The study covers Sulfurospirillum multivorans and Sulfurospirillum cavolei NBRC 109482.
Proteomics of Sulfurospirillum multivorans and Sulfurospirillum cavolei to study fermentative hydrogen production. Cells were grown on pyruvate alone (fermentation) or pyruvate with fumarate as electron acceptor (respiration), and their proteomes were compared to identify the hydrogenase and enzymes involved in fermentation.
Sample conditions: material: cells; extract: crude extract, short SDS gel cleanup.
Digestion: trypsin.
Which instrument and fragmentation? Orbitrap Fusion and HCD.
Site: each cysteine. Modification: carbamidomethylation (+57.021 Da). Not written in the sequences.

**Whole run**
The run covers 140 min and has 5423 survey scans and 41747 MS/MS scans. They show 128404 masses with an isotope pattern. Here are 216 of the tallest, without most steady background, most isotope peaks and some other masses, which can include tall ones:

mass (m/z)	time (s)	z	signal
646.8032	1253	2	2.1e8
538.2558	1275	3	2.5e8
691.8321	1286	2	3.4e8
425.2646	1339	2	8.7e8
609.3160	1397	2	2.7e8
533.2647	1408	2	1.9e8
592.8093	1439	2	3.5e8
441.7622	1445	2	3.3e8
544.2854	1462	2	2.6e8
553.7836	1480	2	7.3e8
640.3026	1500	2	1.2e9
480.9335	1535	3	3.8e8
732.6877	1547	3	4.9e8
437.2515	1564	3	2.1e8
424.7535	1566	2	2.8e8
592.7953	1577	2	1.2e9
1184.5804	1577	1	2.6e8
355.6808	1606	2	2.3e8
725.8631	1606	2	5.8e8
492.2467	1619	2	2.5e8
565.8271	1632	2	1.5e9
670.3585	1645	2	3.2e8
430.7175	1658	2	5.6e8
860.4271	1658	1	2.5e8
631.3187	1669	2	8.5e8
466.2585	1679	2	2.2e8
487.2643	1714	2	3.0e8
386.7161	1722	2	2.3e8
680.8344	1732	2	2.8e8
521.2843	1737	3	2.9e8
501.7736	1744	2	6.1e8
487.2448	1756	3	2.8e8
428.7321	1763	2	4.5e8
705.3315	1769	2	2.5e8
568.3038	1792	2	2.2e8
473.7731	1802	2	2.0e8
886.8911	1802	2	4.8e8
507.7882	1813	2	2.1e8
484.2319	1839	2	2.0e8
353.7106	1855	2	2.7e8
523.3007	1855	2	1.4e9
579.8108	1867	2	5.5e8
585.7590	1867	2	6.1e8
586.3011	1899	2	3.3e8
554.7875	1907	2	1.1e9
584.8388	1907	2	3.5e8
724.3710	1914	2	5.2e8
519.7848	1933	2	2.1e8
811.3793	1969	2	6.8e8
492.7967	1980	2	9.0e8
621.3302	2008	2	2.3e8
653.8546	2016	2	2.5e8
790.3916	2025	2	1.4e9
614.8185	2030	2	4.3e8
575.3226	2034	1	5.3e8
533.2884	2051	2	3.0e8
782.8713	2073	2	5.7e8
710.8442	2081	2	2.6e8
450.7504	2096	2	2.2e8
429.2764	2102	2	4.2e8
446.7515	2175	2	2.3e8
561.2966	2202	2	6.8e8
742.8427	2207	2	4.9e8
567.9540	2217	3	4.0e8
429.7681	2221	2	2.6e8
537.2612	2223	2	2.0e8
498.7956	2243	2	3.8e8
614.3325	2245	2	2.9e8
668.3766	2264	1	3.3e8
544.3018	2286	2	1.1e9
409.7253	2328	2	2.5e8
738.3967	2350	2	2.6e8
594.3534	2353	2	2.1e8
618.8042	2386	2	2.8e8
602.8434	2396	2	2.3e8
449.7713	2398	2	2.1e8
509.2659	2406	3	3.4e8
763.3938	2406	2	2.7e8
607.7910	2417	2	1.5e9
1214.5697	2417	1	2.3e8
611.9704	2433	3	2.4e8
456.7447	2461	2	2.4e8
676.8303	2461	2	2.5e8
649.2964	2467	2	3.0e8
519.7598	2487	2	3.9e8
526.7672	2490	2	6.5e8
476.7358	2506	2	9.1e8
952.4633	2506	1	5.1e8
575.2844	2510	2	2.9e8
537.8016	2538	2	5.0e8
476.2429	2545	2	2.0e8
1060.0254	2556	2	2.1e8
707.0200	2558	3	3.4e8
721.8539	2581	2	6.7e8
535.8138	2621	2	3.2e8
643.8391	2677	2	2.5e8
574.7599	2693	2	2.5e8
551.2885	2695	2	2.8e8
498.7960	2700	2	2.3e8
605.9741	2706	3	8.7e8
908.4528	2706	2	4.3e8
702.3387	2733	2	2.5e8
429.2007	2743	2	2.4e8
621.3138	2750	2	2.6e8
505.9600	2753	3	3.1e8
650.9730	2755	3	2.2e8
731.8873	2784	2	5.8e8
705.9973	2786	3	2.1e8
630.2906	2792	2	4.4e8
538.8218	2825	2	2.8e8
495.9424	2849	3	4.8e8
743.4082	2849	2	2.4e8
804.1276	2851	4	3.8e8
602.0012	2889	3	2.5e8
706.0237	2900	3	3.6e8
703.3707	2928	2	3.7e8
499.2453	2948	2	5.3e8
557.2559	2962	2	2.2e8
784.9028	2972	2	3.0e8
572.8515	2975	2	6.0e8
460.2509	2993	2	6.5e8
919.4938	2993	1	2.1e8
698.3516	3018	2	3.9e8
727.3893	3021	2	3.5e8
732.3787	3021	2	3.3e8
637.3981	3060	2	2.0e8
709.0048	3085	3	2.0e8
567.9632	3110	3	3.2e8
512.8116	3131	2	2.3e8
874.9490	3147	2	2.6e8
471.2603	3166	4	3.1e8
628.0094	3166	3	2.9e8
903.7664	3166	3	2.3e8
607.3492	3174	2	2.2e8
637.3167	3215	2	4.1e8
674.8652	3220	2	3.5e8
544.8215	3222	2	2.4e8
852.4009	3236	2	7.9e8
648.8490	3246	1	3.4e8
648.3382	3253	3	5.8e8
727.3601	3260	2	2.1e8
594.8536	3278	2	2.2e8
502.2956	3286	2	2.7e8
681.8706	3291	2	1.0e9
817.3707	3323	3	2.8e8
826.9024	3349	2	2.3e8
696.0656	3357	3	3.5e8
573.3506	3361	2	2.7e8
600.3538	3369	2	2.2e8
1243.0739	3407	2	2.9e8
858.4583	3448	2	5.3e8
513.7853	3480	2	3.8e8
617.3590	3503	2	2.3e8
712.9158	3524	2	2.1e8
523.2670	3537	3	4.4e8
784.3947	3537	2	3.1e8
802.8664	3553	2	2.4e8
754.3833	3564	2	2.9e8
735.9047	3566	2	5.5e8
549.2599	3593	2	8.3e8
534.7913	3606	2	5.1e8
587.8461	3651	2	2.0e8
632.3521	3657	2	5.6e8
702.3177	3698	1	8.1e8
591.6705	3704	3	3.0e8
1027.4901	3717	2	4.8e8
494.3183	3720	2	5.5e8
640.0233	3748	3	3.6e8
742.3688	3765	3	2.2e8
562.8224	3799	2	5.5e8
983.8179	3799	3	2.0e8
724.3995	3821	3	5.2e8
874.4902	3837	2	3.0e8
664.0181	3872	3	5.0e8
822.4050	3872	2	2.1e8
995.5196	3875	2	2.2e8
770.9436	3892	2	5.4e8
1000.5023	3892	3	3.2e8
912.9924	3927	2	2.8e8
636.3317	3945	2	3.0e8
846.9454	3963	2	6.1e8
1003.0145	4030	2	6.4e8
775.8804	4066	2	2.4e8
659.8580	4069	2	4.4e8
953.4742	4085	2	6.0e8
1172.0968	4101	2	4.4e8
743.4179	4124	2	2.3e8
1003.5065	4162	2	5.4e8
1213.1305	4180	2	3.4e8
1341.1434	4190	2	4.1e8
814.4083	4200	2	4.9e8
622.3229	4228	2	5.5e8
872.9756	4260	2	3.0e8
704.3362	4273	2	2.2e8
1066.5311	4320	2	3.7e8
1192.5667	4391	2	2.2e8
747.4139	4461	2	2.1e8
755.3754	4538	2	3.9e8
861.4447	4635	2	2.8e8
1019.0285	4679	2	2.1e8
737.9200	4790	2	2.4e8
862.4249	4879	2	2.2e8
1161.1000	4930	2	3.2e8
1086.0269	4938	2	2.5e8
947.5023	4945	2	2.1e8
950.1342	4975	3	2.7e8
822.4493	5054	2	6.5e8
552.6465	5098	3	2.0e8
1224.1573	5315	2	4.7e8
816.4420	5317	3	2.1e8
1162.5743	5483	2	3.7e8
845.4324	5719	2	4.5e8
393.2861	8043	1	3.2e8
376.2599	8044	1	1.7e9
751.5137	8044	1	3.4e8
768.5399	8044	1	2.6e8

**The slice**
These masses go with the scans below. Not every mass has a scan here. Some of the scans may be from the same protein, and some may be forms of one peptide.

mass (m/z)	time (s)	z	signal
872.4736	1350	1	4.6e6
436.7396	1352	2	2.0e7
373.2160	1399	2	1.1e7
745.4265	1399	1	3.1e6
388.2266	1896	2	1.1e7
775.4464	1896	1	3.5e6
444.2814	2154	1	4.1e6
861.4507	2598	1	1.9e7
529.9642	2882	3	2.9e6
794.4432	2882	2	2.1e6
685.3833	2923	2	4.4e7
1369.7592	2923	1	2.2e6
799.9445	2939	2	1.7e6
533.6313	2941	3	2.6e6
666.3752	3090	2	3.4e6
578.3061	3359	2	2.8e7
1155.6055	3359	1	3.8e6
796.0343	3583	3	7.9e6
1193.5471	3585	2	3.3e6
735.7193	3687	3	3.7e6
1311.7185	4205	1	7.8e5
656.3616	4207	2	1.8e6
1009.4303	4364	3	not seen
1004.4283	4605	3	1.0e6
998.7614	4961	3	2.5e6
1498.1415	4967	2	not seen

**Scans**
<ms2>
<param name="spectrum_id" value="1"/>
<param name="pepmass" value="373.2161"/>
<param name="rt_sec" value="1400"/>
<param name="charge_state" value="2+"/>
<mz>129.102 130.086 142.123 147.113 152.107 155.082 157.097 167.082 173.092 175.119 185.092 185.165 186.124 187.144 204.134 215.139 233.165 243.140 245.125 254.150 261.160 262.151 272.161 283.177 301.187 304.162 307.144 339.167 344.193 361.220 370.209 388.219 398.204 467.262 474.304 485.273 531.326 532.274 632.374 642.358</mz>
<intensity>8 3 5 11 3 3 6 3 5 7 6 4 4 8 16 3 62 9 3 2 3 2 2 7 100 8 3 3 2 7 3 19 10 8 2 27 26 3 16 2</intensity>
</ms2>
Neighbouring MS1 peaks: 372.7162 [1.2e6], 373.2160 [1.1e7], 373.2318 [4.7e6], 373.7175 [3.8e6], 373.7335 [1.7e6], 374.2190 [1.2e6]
Fragment ions: 147.11 [y1 +K]; 204.13 [y2 +G]; 301.19 [y3 +P]; 388.22 [y4 +S]; 485.27 [y5 +P]; 243.14 [y5++]; 261.16 [b2 +FI]; 129.10 [y1-H2O]; 130.09 [y1-NH3]; 186.12 [y2-H2O]; 283.18 [y3-H2O]; 370.21 [y4-H2O]; 467.26 [y5-H2O]; 233.17 [a2]; 155.08 [PG internal]; 157.10 [PS-CO internal]; 167.08 [PS-H2O internal]; 185.09 [PS internal]; 339.17 [PSPG internal]
Assignment: FIPSPGK - near certain
Source protein: Biotin carboxylase (accC, A0AA86AR07)

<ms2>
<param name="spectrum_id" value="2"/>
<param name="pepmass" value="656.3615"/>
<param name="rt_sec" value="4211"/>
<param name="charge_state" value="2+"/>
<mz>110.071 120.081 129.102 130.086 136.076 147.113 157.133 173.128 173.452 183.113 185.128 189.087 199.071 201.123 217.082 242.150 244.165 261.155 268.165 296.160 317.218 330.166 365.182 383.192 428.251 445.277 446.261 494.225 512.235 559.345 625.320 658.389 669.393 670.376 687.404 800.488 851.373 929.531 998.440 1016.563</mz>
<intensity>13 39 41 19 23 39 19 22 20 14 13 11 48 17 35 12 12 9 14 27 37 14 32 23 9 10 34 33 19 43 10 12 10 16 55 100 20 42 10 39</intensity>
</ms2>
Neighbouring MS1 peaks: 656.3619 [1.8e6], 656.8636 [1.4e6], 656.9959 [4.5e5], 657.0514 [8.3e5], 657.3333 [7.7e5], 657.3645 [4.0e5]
Fragment ions: 147.11 [y1 +K]; 317.22 [y3 +GI]; 446.26 [y4 +E]; 559.35 [y5 +I]; 687.40 [y6 +Q]; 800.49 [y7 +L]; 929.53 [y8 +E]; 1016.56 [y9 +S]; 296.16 [b3 +[-17.0265]-QAL]; 383.19 [b4 +S]; 512.24 [b5 +E]; 625.32 [b6 +L]; 129.10 [y1-H2O]; 130.09 [y1-NH3]; 428.25 [y4-H2O]; 669.39 [y6-H2O]; 670.38 [y6-NH3]; 365.18 [b4-H2O]; 494.23 [b5-H2O]; 268.17 [a3]; 157.13 [AL-CO internal]; 173.13 [LS-CO internal]; 183.11 [LS-H2O internal]; 185.13 [AL internal]; 189.09 [SE-CO internal]; 199.07 [SE-H2O internal]; 201.12 [LS internal]; 217.08 [SE internal]; 242.15 [LQ internal]; 330.17 [LSE internal]
Assignment: [-17.0265]-QALSELQIEGIK - near certain
Source protein: Biotin carboxylase (accC, A0AA86AR07)

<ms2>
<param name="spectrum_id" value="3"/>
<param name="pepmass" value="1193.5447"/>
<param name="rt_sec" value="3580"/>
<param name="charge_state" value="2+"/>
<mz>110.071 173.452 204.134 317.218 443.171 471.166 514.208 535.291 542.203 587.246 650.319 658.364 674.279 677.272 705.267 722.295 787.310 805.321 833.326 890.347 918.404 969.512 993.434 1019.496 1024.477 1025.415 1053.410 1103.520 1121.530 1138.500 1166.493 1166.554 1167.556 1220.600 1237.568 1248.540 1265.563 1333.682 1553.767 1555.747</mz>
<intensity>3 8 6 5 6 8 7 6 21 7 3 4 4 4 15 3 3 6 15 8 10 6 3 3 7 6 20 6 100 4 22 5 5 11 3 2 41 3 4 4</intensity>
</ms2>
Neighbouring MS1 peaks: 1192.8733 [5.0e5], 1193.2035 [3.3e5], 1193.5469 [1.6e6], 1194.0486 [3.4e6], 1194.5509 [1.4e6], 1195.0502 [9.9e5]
Fragment ions: 204.13 [y2 +GK]; 317.22 [y3 +I]; 535.29 [y5 +SM]; 650.32 [y6 +D]; 1024.48 [y9 +PNY]; 1121.53 [y10 +P]; 1220.60 [y11 +V]; 1333.68 [y12 +I]; 1553.77 [y14 +GY]; 471.17 [b4]; 542.20 [b5 +A]; 705.27 [b6 +Y]; 833.33 [b7 +Q]; 890.35 [b8 +G]; 1053.41 [b9 +Y]; 1166.49 [b10 +I]; 1265.56 [b11 +V]; 1103.52 [y10-H2O]; 1248.54 [b11-NH3]; 443.17 [a4]; 514.21 [a5]; 677.27 [a6]; 1025.42 [a9]; 1138.50 [a10]; 1237.57 [a11]; 587.25 [PPNYD internal]; 674.28 [PPNYDS internal]; 110.07 [imm(H)]
Assignment: MDSHAYQGYIVPPNYDSMIGK - near certain
Source protein: Biotin carboxylase (accC, A0AA86AR07)

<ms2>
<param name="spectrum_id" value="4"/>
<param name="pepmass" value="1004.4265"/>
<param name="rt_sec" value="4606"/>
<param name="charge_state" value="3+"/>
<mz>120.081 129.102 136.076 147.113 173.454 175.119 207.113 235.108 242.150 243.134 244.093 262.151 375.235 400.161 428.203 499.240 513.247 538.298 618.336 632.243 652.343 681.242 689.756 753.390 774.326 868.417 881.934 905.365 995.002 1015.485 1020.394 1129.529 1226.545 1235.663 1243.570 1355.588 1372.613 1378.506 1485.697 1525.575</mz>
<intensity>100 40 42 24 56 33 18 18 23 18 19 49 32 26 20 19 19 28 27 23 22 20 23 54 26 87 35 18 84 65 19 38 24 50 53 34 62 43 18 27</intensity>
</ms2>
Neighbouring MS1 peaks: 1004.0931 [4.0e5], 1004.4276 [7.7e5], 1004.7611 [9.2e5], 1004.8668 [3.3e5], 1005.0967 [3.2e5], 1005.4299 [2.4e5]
Fragment ions: 175.12 [y1 +R]; 262.15 [y2 +S]; 375.24 [y3 +L]; 538.30 [y4 +Y]; 652.34 [y5 +N]; 753.39 [y6 +T]; 868.42 [y7 +D]; 1015.49 [y8 +F]; 1129.53 [y9 +N]; 1243.57 [y10 +N]; 1372.61 [y11 +E]; 1485.70 [y12 +I]; 400.16 [b3 +DFH]; 513.25 [b4 +L]; 774.33 [b6 +NM[+15.9949]]; 905.37 [b7 +M]; 1020.39 [b8 +D]; 632.24 [b10++ +NE]; 1378.51 [b11 +D]; 689.76 [b11++]; 1525.58 [b12 +F]; 499.24 [y8-H2O++]; 1226.55 [y10-NH3]; 1355.59 [y11-NH3]; 681.24 [b11-NH3++]; 235.11 [a2]; 243.13 [IE internal]; 244.09 [NE internal]; 120.08 [imm(F)]; 136.08 [imm(Y)]
Assignment: DFHLNM[+15.9949]MDNEDFIENNFDTNYLSR as its M+1 isotope - very likely or DFHLNMM[+15.9949]DNEDFIENNFDTNYLSR as its M+1 isotope - long shot
The doubt is over which residue is modified.
Source protein: Biotin carboxylase (accC, A0AA86AR07)

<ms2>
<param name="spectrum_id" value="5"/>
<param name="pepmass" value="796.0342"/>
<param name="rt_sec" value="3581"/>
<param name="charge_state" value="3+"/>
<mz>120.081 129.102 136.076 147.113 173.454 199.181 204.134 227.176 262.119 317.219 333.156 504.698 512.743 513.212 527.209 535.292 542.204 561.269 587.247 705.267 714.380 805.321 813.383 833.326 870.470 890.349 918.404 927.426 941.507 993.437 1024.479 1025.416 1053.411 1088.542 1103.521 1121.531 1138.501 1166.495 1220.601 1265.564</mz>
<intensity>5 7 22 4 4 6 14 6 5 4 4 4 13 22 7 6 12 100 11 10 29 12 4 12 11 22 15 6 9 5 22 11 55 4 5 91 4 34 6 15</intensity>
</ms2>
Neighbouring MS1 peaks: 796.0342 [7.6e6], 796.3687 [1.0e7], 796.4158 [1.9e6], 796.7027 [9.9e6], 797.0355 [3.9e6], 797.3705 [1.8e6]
The same neutral mass as scan 3, in a different charge state and at about the same time. Recurring here: scan 3's b10, b11, y2, y3, y5, y9, y10 and y11.
Fragment ions: 147.11 [y1 +K]; 204.13 [y2 +G]; 317.22 [y3 +I]; 535.29 [y5 +SM]; 813.38 [y7 +YD]; 927.43 [y8 +N]; 1024.48 [y9 +P]; 512.74 [y9++]; 1121.53 [y10 +P]; 561.27 [y10++]; 1220.60 [y11 +V]; 542.20 [b5]; 705.27 [b6 +Y]; 833.33 [b7 +Q]; 890.35 [b8 +G]; 1053.41 [b9 +Y]; 527.21 [b9++]; 1166.50 [b10 +I]; 1265.56 [b11 +V]; 129.10 [y1-H2O]; 1103.52 [y10-H2O]; 1025.42 [a9]; 1138.50 [a10]; 587.25 [PPNYD internal]; 136.08 [imm(Y)]
Assignment: MDSHAYQGYIVPPNYDSMIGK - near certain
Source protein: Biotin carboxylase (accC, A0AA86AR07)

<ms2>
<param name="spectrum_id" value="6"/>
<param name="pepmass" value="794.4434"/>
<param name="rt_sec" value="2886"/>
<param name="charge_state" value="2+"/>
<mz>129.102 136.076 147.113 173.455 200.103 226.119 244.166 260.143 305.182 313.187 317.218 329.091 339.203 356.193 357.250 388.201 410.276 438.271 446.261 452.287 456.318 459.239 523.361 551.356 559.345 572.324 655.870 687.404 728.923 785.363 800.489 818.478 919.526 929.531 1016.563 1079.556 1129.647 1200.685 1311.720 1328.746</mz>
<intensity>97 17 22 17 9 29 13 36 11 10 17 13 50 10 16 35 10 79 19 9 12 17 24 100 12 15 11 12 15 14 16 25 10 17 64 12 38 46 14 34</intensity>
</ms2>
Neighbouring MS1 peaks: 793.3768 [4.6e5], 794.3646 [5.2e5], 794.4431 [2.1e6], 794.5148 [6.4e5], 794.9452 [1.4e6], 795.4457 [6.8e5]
Compared with scan 2, this peptide measures about 276.16 Da heavier. The peaks in common include scan 2's y1, y3, y4, y5, y6, y7, y8 and y9. Shifted by that mass: that scan's b3 to 572.32 (b5 here).
Fragment ions: 147.11 [y1 +K]; 317.22 [y3 +GI]; 446.26 [y4 +E]; 559.35 [y5 +I]; 687.40 [y6 +Q]; 800.49 [y7 +L]; 929.53 [y8 +E]; 1016.56 [y9 +S]; 1129.65 [y10 +L]; 1200.69 [y11 +A]; 1328.75 [y12 +Q]; 728.92 [y13++ +K]; 260.14 [b2 +MK]; 388.20 [b3 +Q]; 459.24 [b4 +A]; 572.32 [b5 +L]; 129.10 [y1-H2O]; 1311.72 [y12-NH3]; 655.87 [y12-H2O++]; 200.10 [QA internal]; 313.19 [QAL internal]
Assignment: MKQALSELQIEGIK - near certain
Source protein: Biotin carboxylase (accC, A0AA86AR07)

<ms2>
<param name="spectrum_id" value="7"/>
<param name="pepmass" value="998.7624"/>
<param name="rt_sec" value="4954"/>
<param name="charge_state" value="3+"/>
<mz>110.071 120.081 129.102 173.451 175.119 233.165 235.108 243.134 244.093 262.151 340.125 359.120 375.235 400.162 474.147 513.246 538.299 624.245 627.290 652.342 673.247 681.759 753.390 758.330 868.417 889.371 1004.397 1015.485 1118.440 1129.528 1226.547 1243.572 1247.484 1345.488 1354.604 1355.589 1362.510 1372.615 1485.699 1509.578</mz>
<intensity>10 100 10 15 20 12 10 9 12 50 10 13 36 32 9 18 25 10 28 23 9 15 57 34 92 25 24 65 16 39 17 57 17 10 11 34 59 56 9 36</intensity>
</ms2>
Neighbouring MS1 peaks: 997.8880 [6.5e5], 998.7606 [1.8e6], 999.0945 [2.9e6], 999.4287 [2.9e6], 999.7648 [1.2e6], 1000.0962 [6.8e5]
Fragment ions: 175.12 [y1 +R]; 262.15 [y2 +S]; 375.24 [y3 +L]; 538.30 [y4 +Y]; 652.34 [y5 +N]; 753.39 [y6 +T]; 868.42 [y7 +D]; 1015.49 [y8 +F]; 1129.53 [y9 +N]; 1243.57 [y10 +N]; 1372.62 [y11 +E]; 1485.70 [y12 +I]; 400.16 [b3 +DFH]; 513.25 [b4 +L]; 627.29 [b5 +N]; 758.33 [b6 +M]; 889.37 [b7 +M]; 1004.40 [b8 +D]; 1118.44 [b9 +N]; 1247.48 [b10 +E]; 624.25 [b10++]; 1362.51 [b11 +D]; 681.76 [b11++]; 1509.58 [b12 +F]; 1226.55 [y10-NH3]; 1354.60 [y11-H2O]; 1355.59 [y11-NH3]; 1345.49 [b11-NH3]; 673.25 [b11-NH3++]; 235.11 [a2]; 243.13 [IE internal]; 244.09 [NE internal]; 359.12 [DNE internal]; 474.15 [DNED internal]; 110.07 [imm(H)]; 120.08 [imm(F)]
Assignment: DFHLNMMDNEDFIENNFDTNYLSR - near certain
Source protein: Biotin carboxylase (accC, A0AA86AR07)

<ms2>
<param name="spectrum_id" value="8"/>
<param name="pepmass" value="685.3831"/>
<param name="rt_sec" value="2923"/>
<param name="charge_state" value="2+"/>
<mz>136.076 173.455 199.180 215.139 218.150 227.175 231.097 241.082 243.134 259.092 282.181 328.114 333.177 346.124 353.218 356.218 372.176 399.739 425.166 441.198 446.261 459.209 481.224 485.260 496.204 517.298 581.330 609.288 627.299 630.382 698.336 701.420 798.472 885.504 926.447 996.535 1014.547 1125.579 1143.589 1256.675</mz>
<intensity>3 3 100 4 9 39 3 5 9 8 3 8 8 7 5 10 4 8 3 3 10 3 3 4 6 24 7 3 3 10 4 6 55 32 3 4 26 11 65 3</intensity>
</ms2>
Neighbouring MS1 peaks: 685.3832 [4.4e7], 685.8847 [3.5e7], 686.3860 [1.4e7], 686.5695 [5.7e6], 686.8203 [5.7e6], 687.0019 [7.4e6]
Fragment ions: 218.15 [y2 +AK]; 333.18 [y3 +D]; 446.26 [y4 +L]; 517.30 [y5 +A]; 630.38 [y6 +I]; 701.42 [y7 +A]; 798.47 [y8 +P]; 399.74 [y8++]; 885.50 [y9 +S]; 1014.55 [y10 +E]; 1143.59 [y11 +E]; 1256.68 [y12 +I]; 227.18 [b2 +LI]; 356.22 [b3 +E]; 485.26 [b4 +E]; 996.54 [y10-H2O]; 1125.58 [y11-H2O]; 199.18 [a2]; 215.14 [IE-CO internal]; 231.10 [EE-CO internal]; 241.08 [EE-H2O internal]; 243.13 [IE internal]; 259.09 [EE internal]; 282.18 [PAI internal]; 328.11 [EES-H2O internal]; 346.12 [EES internal]; 353.22 [PAIA internal]; 372.18 [IEE internal]; 459.21 [IEES internal]; 581.33 [PAIALD internal]
Assignment: LIEESPAIALDAK - near certain
Source protein: Biotin carboxylase (accC, A0AA86AR07)

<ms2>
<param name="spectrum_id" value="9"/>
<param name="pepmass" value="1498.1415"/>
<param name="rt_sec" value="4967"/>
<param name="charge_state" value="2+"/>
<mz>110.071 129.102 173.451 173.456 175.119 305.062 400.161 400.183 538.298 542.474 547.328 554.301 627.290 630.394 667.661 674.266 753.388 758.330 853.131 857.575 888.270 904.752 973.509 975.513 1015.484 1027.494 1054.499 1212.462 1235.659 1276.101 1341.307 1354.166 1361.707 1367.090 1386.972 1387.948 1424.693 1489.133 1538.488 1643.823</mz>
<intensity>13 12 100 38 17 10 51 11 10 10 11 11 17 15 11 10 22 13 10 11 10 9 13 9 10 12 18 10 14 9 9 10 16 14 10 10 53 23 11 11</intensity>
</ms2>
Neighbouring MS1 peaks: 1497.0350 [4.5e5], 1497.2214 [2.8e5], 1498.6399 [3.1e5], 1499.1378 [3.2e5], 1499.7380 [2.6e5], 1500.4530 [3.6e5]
Fragment ions: 175.12 [y1 +R]; 538.30 [y4 +YLS]; 753.39 [y6 +TN]; 1015.48 [y8 +FD]; 400.16 [b3 +DFH]; 627.29 [b5 +LN]; 758.33 [b6 +M]; 1489.13 [parent-NH3++]; 110.07 [imm(H)]
Assignment: DFHLNMMDNEDFIENNFDTNYLSR as its M+1 isotope - very likely
Source protein: Biotin carboxylase (accC, A0AA86AR07)

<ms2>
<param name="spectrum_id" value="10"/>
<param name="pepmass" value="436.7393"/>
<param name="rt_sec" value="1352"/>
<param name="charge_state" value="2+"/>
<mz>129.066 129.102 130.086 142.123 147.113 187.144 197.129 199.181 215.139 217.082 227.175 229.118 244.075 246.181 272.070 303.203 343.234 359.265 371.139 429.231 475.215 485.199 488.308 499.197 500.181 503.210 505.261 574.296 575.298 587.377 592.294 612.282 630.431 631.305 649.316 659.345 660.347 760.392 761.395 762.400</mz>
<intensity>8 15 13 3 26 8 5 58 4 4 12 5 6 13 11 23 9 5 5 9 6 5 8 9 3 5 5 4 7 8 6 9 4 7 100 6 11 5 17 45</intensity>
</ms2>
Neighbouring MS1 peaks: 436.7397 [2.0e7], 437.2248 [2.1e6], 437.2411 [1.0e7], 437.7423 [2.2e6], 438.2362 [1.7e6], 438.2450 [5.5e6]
Fragment ions: 147.11 [y1 +K]; 246.18 [y2 +V]; 343.23 [y3 +P]; 215.14 [b2 +IT]; 129.10 [y1-H2O]; 130.09 [y1-NH3]; 197.13 [b2-H2O]; 187.14 [a2]
Assignment: ITAEDPVK - near certain
Source protein: Biotin carboxylase (accC, A0AA86AR07)

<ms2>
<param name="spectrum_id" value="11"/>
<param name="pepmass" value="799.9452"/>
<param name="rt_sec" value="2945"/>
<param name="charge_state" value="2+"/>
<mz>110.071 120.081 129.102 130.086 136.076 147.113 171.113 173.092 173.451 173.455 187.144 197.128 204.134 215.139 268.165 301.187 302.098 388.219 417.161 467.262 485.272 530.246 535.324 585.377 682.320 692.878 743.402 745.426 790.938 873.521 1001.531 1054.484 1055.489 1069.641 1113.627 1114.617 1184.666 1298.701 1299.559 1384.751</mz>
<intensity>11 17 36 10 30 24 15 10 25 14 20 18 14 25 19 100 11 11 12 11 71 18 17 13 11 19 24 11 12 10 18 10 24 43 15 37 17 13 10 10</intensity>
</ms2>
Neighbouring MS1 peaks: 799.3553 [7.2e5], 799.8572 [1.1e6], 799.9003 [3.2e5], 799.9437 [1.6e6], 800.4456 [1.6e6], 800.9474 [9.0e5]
Compared with scan 10, the neutral mass is about 726.41 Da heavier. The peaks in common include scan 10's b2 and y1. Shifted by that mass: that scan's y3 to 1069.64 (y10 here).
Fragment ions: 147.11 [y1 +K]; 204.13 [y2 +G]; 301.19 [y3 +P]; 388.22 [y4 +S]; 485.27 [y5 +P]; 745.43 [y7 +FI]; 873.52 [y8 +K]; 1069.64 [y10 +PV]; 535.32 [y10++]; 1184.67 [y11 +D]; 1384.75 [y13 +AE]; 692.88 [y13++]; 743.40 [y14++ +T]; 215.14 [b2 +IT]; 530.25 [b5 +AED]; 1001.53 [b9]; 1114.62 [b10 +I]; 1298.70 [b12 +PS]; 129.10 [y1-H2O]; 130.09 [y1-NH3]; 467.26 [y5-H2O]; 197.13 [b2-H2O]; 268.17 [b3-H2O]; 187.14 [a2]; 790.94 [parent-H2O++]; 173.09 [TA internal]; 417.16 [TAED internal]; 585.38 [PVKFI internal]; 120.08 [imm(F)]
Assignment: ITAEDPVKFIPSPGK - near certain
Source protein: Biotin carboxylase (accC, A0AA86AR07)

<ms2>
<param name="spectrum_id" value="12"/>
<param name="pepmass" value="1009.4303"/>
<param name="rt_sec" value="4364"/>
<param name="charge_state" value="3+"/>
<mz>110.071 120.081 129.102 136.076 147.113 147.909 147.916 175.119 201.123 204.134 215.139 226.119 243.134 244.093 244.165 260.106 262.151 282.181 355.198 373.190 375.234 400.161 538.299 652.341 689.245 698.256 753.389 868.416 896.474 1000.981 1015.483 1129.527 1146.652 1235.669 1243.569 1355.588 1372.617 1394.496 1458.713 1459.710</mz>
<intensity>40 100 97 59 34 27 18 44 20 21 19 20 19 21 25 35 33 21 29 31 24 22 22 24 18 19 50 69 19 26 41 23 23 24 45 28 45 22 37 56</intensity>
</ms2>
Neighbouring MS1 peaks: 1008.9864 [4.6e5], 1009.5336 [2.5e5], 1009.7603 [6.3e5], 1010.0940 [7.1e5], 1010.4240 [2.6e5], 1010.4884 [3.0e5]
Compared with scan 7, the neutral mass is about 32.00 Da heavier. The peaks in common include scan 7's y4, y5, y6, y7, y8, y9, y10 and y11. Shifted by that mass: scan 7's b11 to 1394.50.
Fragment ions: 175.12 [y1 +R]; 262.15 [y2 +S]; 375.23 [y3 +L]; 538.30 [y4 +Y]; 652.34 [y5 +N]; 753.39 [y6 +T]; 868.42 [y7 +D]; 1015.48 [y8 +F]; 1129.53 [y9 +N]; 1243.57 [y10 +N]; 1372.62 [y11 +E]; 400.16 [b3 +DFH]; 1394.50 [b11]; 1355.59 [y11-NH3]; 689.25 [b11-NH3++]; 201.12 [LS internal]; 215.14 [IE-CO internal]; 243.13 [IE internal]; 244.09 [NE internal]; 110.07 [imm(H)]; 120.08 [imm(F)]; 136.08 [imm(Y)]
Assignment: DFHLNM[+15.9949]M[+15.9949]DNEDFIENNFDTNYLSR - very likely
Source protein: Biotin carboxylase (accC, A0AA86AR07)

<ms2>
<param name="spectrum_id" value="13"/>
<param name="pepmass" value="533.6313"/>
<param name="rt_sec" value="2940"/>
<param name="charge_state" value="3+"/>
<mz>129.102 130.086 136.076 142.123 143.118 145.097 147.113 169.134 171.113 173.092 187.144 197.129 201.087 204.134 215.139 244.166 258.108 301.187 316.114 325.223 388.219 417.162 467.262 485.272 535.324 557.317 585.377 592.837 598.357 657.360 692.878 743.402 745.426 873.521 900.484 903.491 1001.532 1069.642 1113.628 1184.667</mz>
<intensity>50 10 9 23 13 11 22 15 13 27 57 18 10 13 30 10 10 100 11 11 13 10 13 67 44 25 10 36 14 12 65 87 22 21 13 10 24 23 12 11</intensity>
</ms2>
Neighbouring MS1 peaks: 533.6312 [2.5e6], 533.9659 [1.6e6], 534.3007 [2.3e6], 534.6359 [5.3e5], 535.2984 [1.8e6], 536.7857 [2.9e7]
Same neutral mass as scan 11, at another charge and at about the same time. Recurring here: scan 11's y5, y7, y8, y10, y10++, y11, y13++ and y14++.
Fragment ions: 147.11 [y1 +K]; 204.13 [y2 +G]; 301.19 [y3 +P]; 388.22 [y4 +S]; 485.27 [y5 +P]; 598.36 [y6 +I]; 745.43 [y7 +F]; 873.52 [y8 +K]; 1069.64 [y10 +PV]; 535.32 [y10++]; 1184.67 [y11 +D]; 592.84 [y11++]; 657.36 [y12++ +E]; 692.88 [y13++ +A]; 743.40 [y14++ +T]; 215.14 [b2 +IT]; 1001.53 [b9]; 129.10 [y1-H2O]; 130.09 [y1-NH3]; 467.26 [y5-H2O]; 197.13 [b2-H2O]; 187.14 [a2]; 145.10 [TA-CO internal]; 173.09 [TA internal]; 201.09 [AE internal]; 316.11 [AED internal]; 325.22 [PVK internal]; 417.16 [TAED internal]; 585.38 [PVKFI internal]
Assignment: ITAEDPVKFIPSPGK - near certain
Source protein: Biotin carboxylase (accC, A0AA86AR07)

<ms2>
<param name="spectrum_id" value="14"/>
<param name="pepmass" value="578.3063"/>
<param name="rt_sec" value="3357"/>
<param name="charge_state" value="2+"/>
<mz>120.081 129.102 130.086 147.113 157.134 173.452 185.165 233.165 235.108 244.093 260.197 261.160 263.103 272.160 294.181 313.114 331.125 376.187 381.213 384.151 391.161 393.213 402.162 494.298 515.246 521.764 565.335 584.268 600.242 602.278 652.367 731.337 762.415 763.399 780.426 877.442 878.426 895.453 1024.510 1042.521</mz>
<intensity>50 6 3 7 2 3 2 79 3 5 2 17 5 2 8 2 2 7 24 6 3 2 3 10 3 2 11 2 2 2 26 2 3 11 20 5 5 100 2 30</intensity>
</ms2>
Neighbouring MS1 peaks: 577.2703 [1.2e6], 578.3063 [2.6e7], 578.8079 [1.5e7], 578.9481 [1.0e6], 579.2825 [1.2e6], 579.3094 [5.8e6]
Fragment ions: 147.11 [y1 +K]; 294.18 [y2 +F]; 381.21 [y3 +S]; 494.30 [y4 +L]; 565.34 [y5 +A]; 652.37 [y6 +S]; 780.43 [y7 +Q]; 895.45 [y8 +D]; 1042.52 [y9 +F]; 521.76 [y9++]; 261.16 [b2 +LF]; 376.19 [b3 +D]; 129.10 [y1-H2O]; 130.09 [y1-NH3]; 762.42 [y7-H2O]; 763.40 [y7-NH3]; 877.44 [y8-H2O]; 878.43 [y8-NH3]; 1024.51 [y9-H2O]; 233.17 [a2]; 235.11 [SF internal]; 244.09 [DQ internal]; 263.10 [FD internal]; 272.16 [SAL internal]; 313.11 [DQS-H2O internal]; 331.13 [DQS internal]; 391.16 [FDQ internal]; 402.16 [DQSA internal]; 120.08 [imm(F)]
Assignment: LFDQSALSFK - near certain
Source protein: Biotin carboxylase (accC, A0AA86AR07)

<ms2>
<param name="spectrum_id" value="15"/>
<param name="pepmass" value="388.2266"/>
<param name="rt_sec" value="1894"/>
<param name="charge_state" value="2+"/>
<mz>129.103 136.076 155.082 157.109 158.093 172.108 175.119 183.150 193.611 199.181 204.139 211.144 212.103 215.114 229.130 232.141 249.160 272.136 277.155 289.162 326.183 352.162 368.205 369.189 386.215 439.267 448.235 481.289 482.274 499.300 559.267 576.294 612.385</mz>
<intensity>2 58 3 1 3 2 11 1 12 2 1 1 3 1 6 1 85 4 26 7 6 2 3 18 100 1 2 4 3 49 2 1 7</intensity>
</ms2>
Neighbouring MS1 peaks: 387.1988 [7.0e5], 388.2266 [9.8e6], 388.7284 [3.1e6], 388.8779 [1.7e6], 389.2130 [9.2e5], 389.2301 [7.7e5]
Fragment ions: 175.12 [y1 +R]; 232.14 [y2 +G]; 289.16 [y3 +G]; 386.22 [y4 +P]; 193.61 [y4++]; 499.30 [y5 +I]; 612.39 [y6 +I]; 277.16 [b2 +YI]; 157.11 [y1-H2O]; 158.09 [y1-NH3]; 215.11 [y2-NH3]; 272.14 [y3-NH3]; 368.21 [y4-H2O]; 369.19 [y4-NH3]; 482.27 [y5-NH3]; 249.16 [a2]; 155.08 [PG internal]; 183.15 [IP-CO internal]; 211.14 [IP internal]; 212.10 [PGG internal]; 136.08 [imm(Y)]
Assignment: YIIPGGR - near certain
Source protein: Biotin carboxylase (accC, A0AA86AR07)

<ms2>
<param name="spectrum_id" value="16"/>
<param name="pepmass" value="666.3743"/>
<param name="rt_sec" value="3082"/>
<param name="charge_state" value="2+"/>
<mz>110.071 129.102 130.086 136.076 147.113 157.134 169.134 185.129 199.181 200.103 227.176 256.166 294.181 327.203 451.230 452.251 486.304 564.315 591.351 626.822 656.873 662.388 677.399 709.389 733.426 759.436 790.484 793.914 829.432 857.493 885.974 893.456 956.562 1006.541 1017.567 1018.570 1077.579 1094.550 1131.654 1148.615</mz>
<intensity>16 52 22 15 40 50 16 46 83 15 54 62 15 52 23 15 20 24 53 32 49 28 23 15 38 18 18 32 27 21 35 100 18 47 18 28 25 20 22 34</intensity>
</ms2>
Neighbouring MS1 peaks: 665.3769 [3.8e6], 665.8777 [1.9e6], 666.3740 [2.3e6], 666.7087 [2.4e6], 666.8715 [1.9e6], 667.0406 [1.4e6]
Fragment ions: none made
Assignment: unassigned

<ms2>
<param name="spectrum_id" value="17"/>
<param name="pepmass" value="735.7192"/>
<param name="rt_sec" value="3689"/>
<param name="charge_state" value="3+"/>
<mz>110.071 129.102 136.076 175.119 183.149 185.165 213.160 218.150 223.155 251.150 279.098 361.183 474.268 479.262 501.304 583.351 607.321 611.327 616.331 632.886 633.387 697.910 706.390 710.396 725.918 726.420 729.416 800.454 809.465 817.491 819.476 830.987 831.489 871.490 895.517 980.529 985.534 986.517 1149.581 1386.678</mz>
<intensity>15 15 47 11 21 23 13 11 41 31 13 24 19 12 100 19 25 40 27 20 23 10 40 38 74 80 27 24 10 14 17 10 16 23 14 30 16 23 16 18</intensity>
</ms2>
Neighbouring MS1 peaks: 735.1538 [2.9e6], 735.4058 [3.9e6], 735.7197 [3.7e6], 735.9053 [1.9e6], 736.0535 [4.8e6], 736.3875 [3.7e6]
Fragment ions: 175.12 [y1 +R]; 361.18 [y3 +GE]; 474.27 [y4 +I]; 611.33 [y5 +H]; 710.40 [y6 +V]; 809.47 [y7 +V]; 980.53 [y9 +GN]; 1386.68 [y13]; 251.15 [b2 +HI]; 479.26 [b4 +EV]; 607.32 [b5 +Q]; 706.39 [b6 +V]; 819.48 [b7 +I]; 223.16 [a2]; 110.07 [imm(H)]
Assignment: HIEVQVIGDSFGNVVHIGER - near certain
Source protein: Biotin carboxylase (accC, A0AA86AR07)
Another precursor seems to contribute: IVKETRPDLLVEGPIQYDAAIDPSVAK (4+, m/z 735.15): 213.16 [b2]; 218.15 [y2]; 501.30 [y5]; 616.33 [y6]; 729.42 [y7]; 800.45 [y8]; 871.49 [y9]; 986.52 [y10]; 1149.58 [y11]

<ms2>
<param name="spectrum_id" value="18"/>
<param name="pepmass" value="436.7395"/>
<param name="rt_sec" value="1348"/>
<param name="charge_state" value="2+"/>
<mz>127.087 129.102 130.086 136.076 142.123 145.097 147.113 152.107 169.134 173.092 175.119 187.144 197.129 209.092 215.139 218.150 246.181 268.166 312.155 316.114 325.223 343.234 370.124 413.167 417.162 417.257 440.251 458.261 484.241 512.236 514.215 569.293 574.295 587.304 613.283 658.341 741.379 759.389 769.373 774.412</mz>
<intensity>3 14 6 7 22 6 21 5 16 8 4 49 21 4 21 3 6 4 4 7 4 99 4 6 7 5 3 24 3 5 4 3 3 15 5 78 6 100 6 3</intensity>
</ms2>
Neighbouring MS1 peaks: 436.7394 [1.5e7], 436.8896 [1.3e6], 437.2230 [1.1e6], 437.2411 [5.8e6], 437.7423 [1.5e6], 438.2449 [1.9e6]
Same precursor as scan 10 and at about the same time. Shared peaks include scan 10's b2, y1, y2 and y3.
Fragment ions: 147.11 [y1 +K]; 246.18 [y2 +V]; 343.23 [y3 +P]; 458.26 [y4 +D]; 587.30 [y5 +E]; 658.34 [y6 +A]; 759.39 [y7 +T]; 215.14 [b2 +IT]; 129.10 [y1-H2O]; 130.09 [y1-NH3]; 325.22 [y3-H2O]; 440.25 [y4-H2O]; 569.29 [y5-H2O]; 741.38 [y7-H2O]; 197.13 [b2-H2O]; 268.17 [b3-H2O]; 512.24 [b5-H2O]; 187.14 [a2]; 145.10 [TA-CO internal]; 173.09 [TA internal]; 312.16 [DPV internal]; 316.11 [AED internal]; 413.17 [AEDP internal]; 417.16 [TAED internal]
Assignment: ITAEDPVK - near certain
Source protein: Biotin carboxylase (accC, A0AA86AR07)

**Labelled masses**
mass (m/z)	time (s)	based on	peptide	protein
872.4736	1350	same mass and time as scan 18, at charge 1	ITAEDPVK	accC
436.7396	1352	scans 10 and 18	ITAEDPVK	accC
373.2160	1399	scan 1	FIPSPGK	accC
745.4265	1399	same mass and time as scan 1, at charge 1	FIPSPGK	accC
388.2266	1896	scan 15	YIIPGGR	accC
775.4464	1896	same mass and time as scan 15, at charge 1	YIIPGGR	accC
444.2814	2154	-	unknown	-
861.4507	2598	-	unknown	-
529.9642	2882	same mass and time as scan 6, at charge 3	MKQALSELQIEGIK	accC
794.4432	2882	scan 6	MKQALSELQIEGIK	accC
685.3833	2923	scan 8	LIEESPAIALDAK	accC
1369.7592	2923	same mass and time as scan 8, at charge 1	LIEESPAIALDAK	accC
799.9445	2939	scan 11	ITAEDPVKFIPSPGK	accC
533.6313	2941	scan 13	ITAEDPVKFIPSPGK	accC
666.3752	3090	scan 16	unknown	-
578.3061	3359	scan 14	LFDQSALSFK	accC
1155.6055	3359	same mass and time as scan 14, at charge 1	LFDQSALSFK	accC
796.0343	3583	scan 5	MDSHAYQGYIVPPNYDSMIGK	accC
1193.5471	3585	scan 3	MDSHAYQGYIVPPNYDSMIGK	accC
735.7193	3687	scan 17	HIEVQVIGDSFGNVVHIGER	accC
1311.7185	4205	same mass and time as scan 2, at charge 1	[-17.0265]-QALSELQIEGIK	accC
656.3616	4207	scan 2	[-17.0265]-QALSELQIEGIK	accC
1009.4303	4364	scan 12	DFHLNM[+15.9949]M[+15.9949]DNEDFIENNFDTNYLSR	accC
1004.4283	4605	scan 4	DFHLNM[+15.9949]MDNEDFIENNFDTNYLSR as its M+1 isotope (site uncertain)	accC
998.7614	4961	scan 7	DFHLNMMDNEDFIENNFDTNYLSR	accC
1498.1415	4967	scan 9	DFHLNMMDNEDFIENNFDTNYLSR as its M+1 isotope	accC

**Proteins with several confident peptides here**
- Scans 1, 2, 3, 4, 5, 6, 7, 8, 9, 10, 11, 12, 13, 14, 15, 17 and 18: 11 peptides of Biotin carboxylase (accC, A0AA86AR07). These scans cover residues 209-228, 239-251, 322-331, 339-353, 357-363, 367-387, 402-415 and 419-442 of its 443 residues.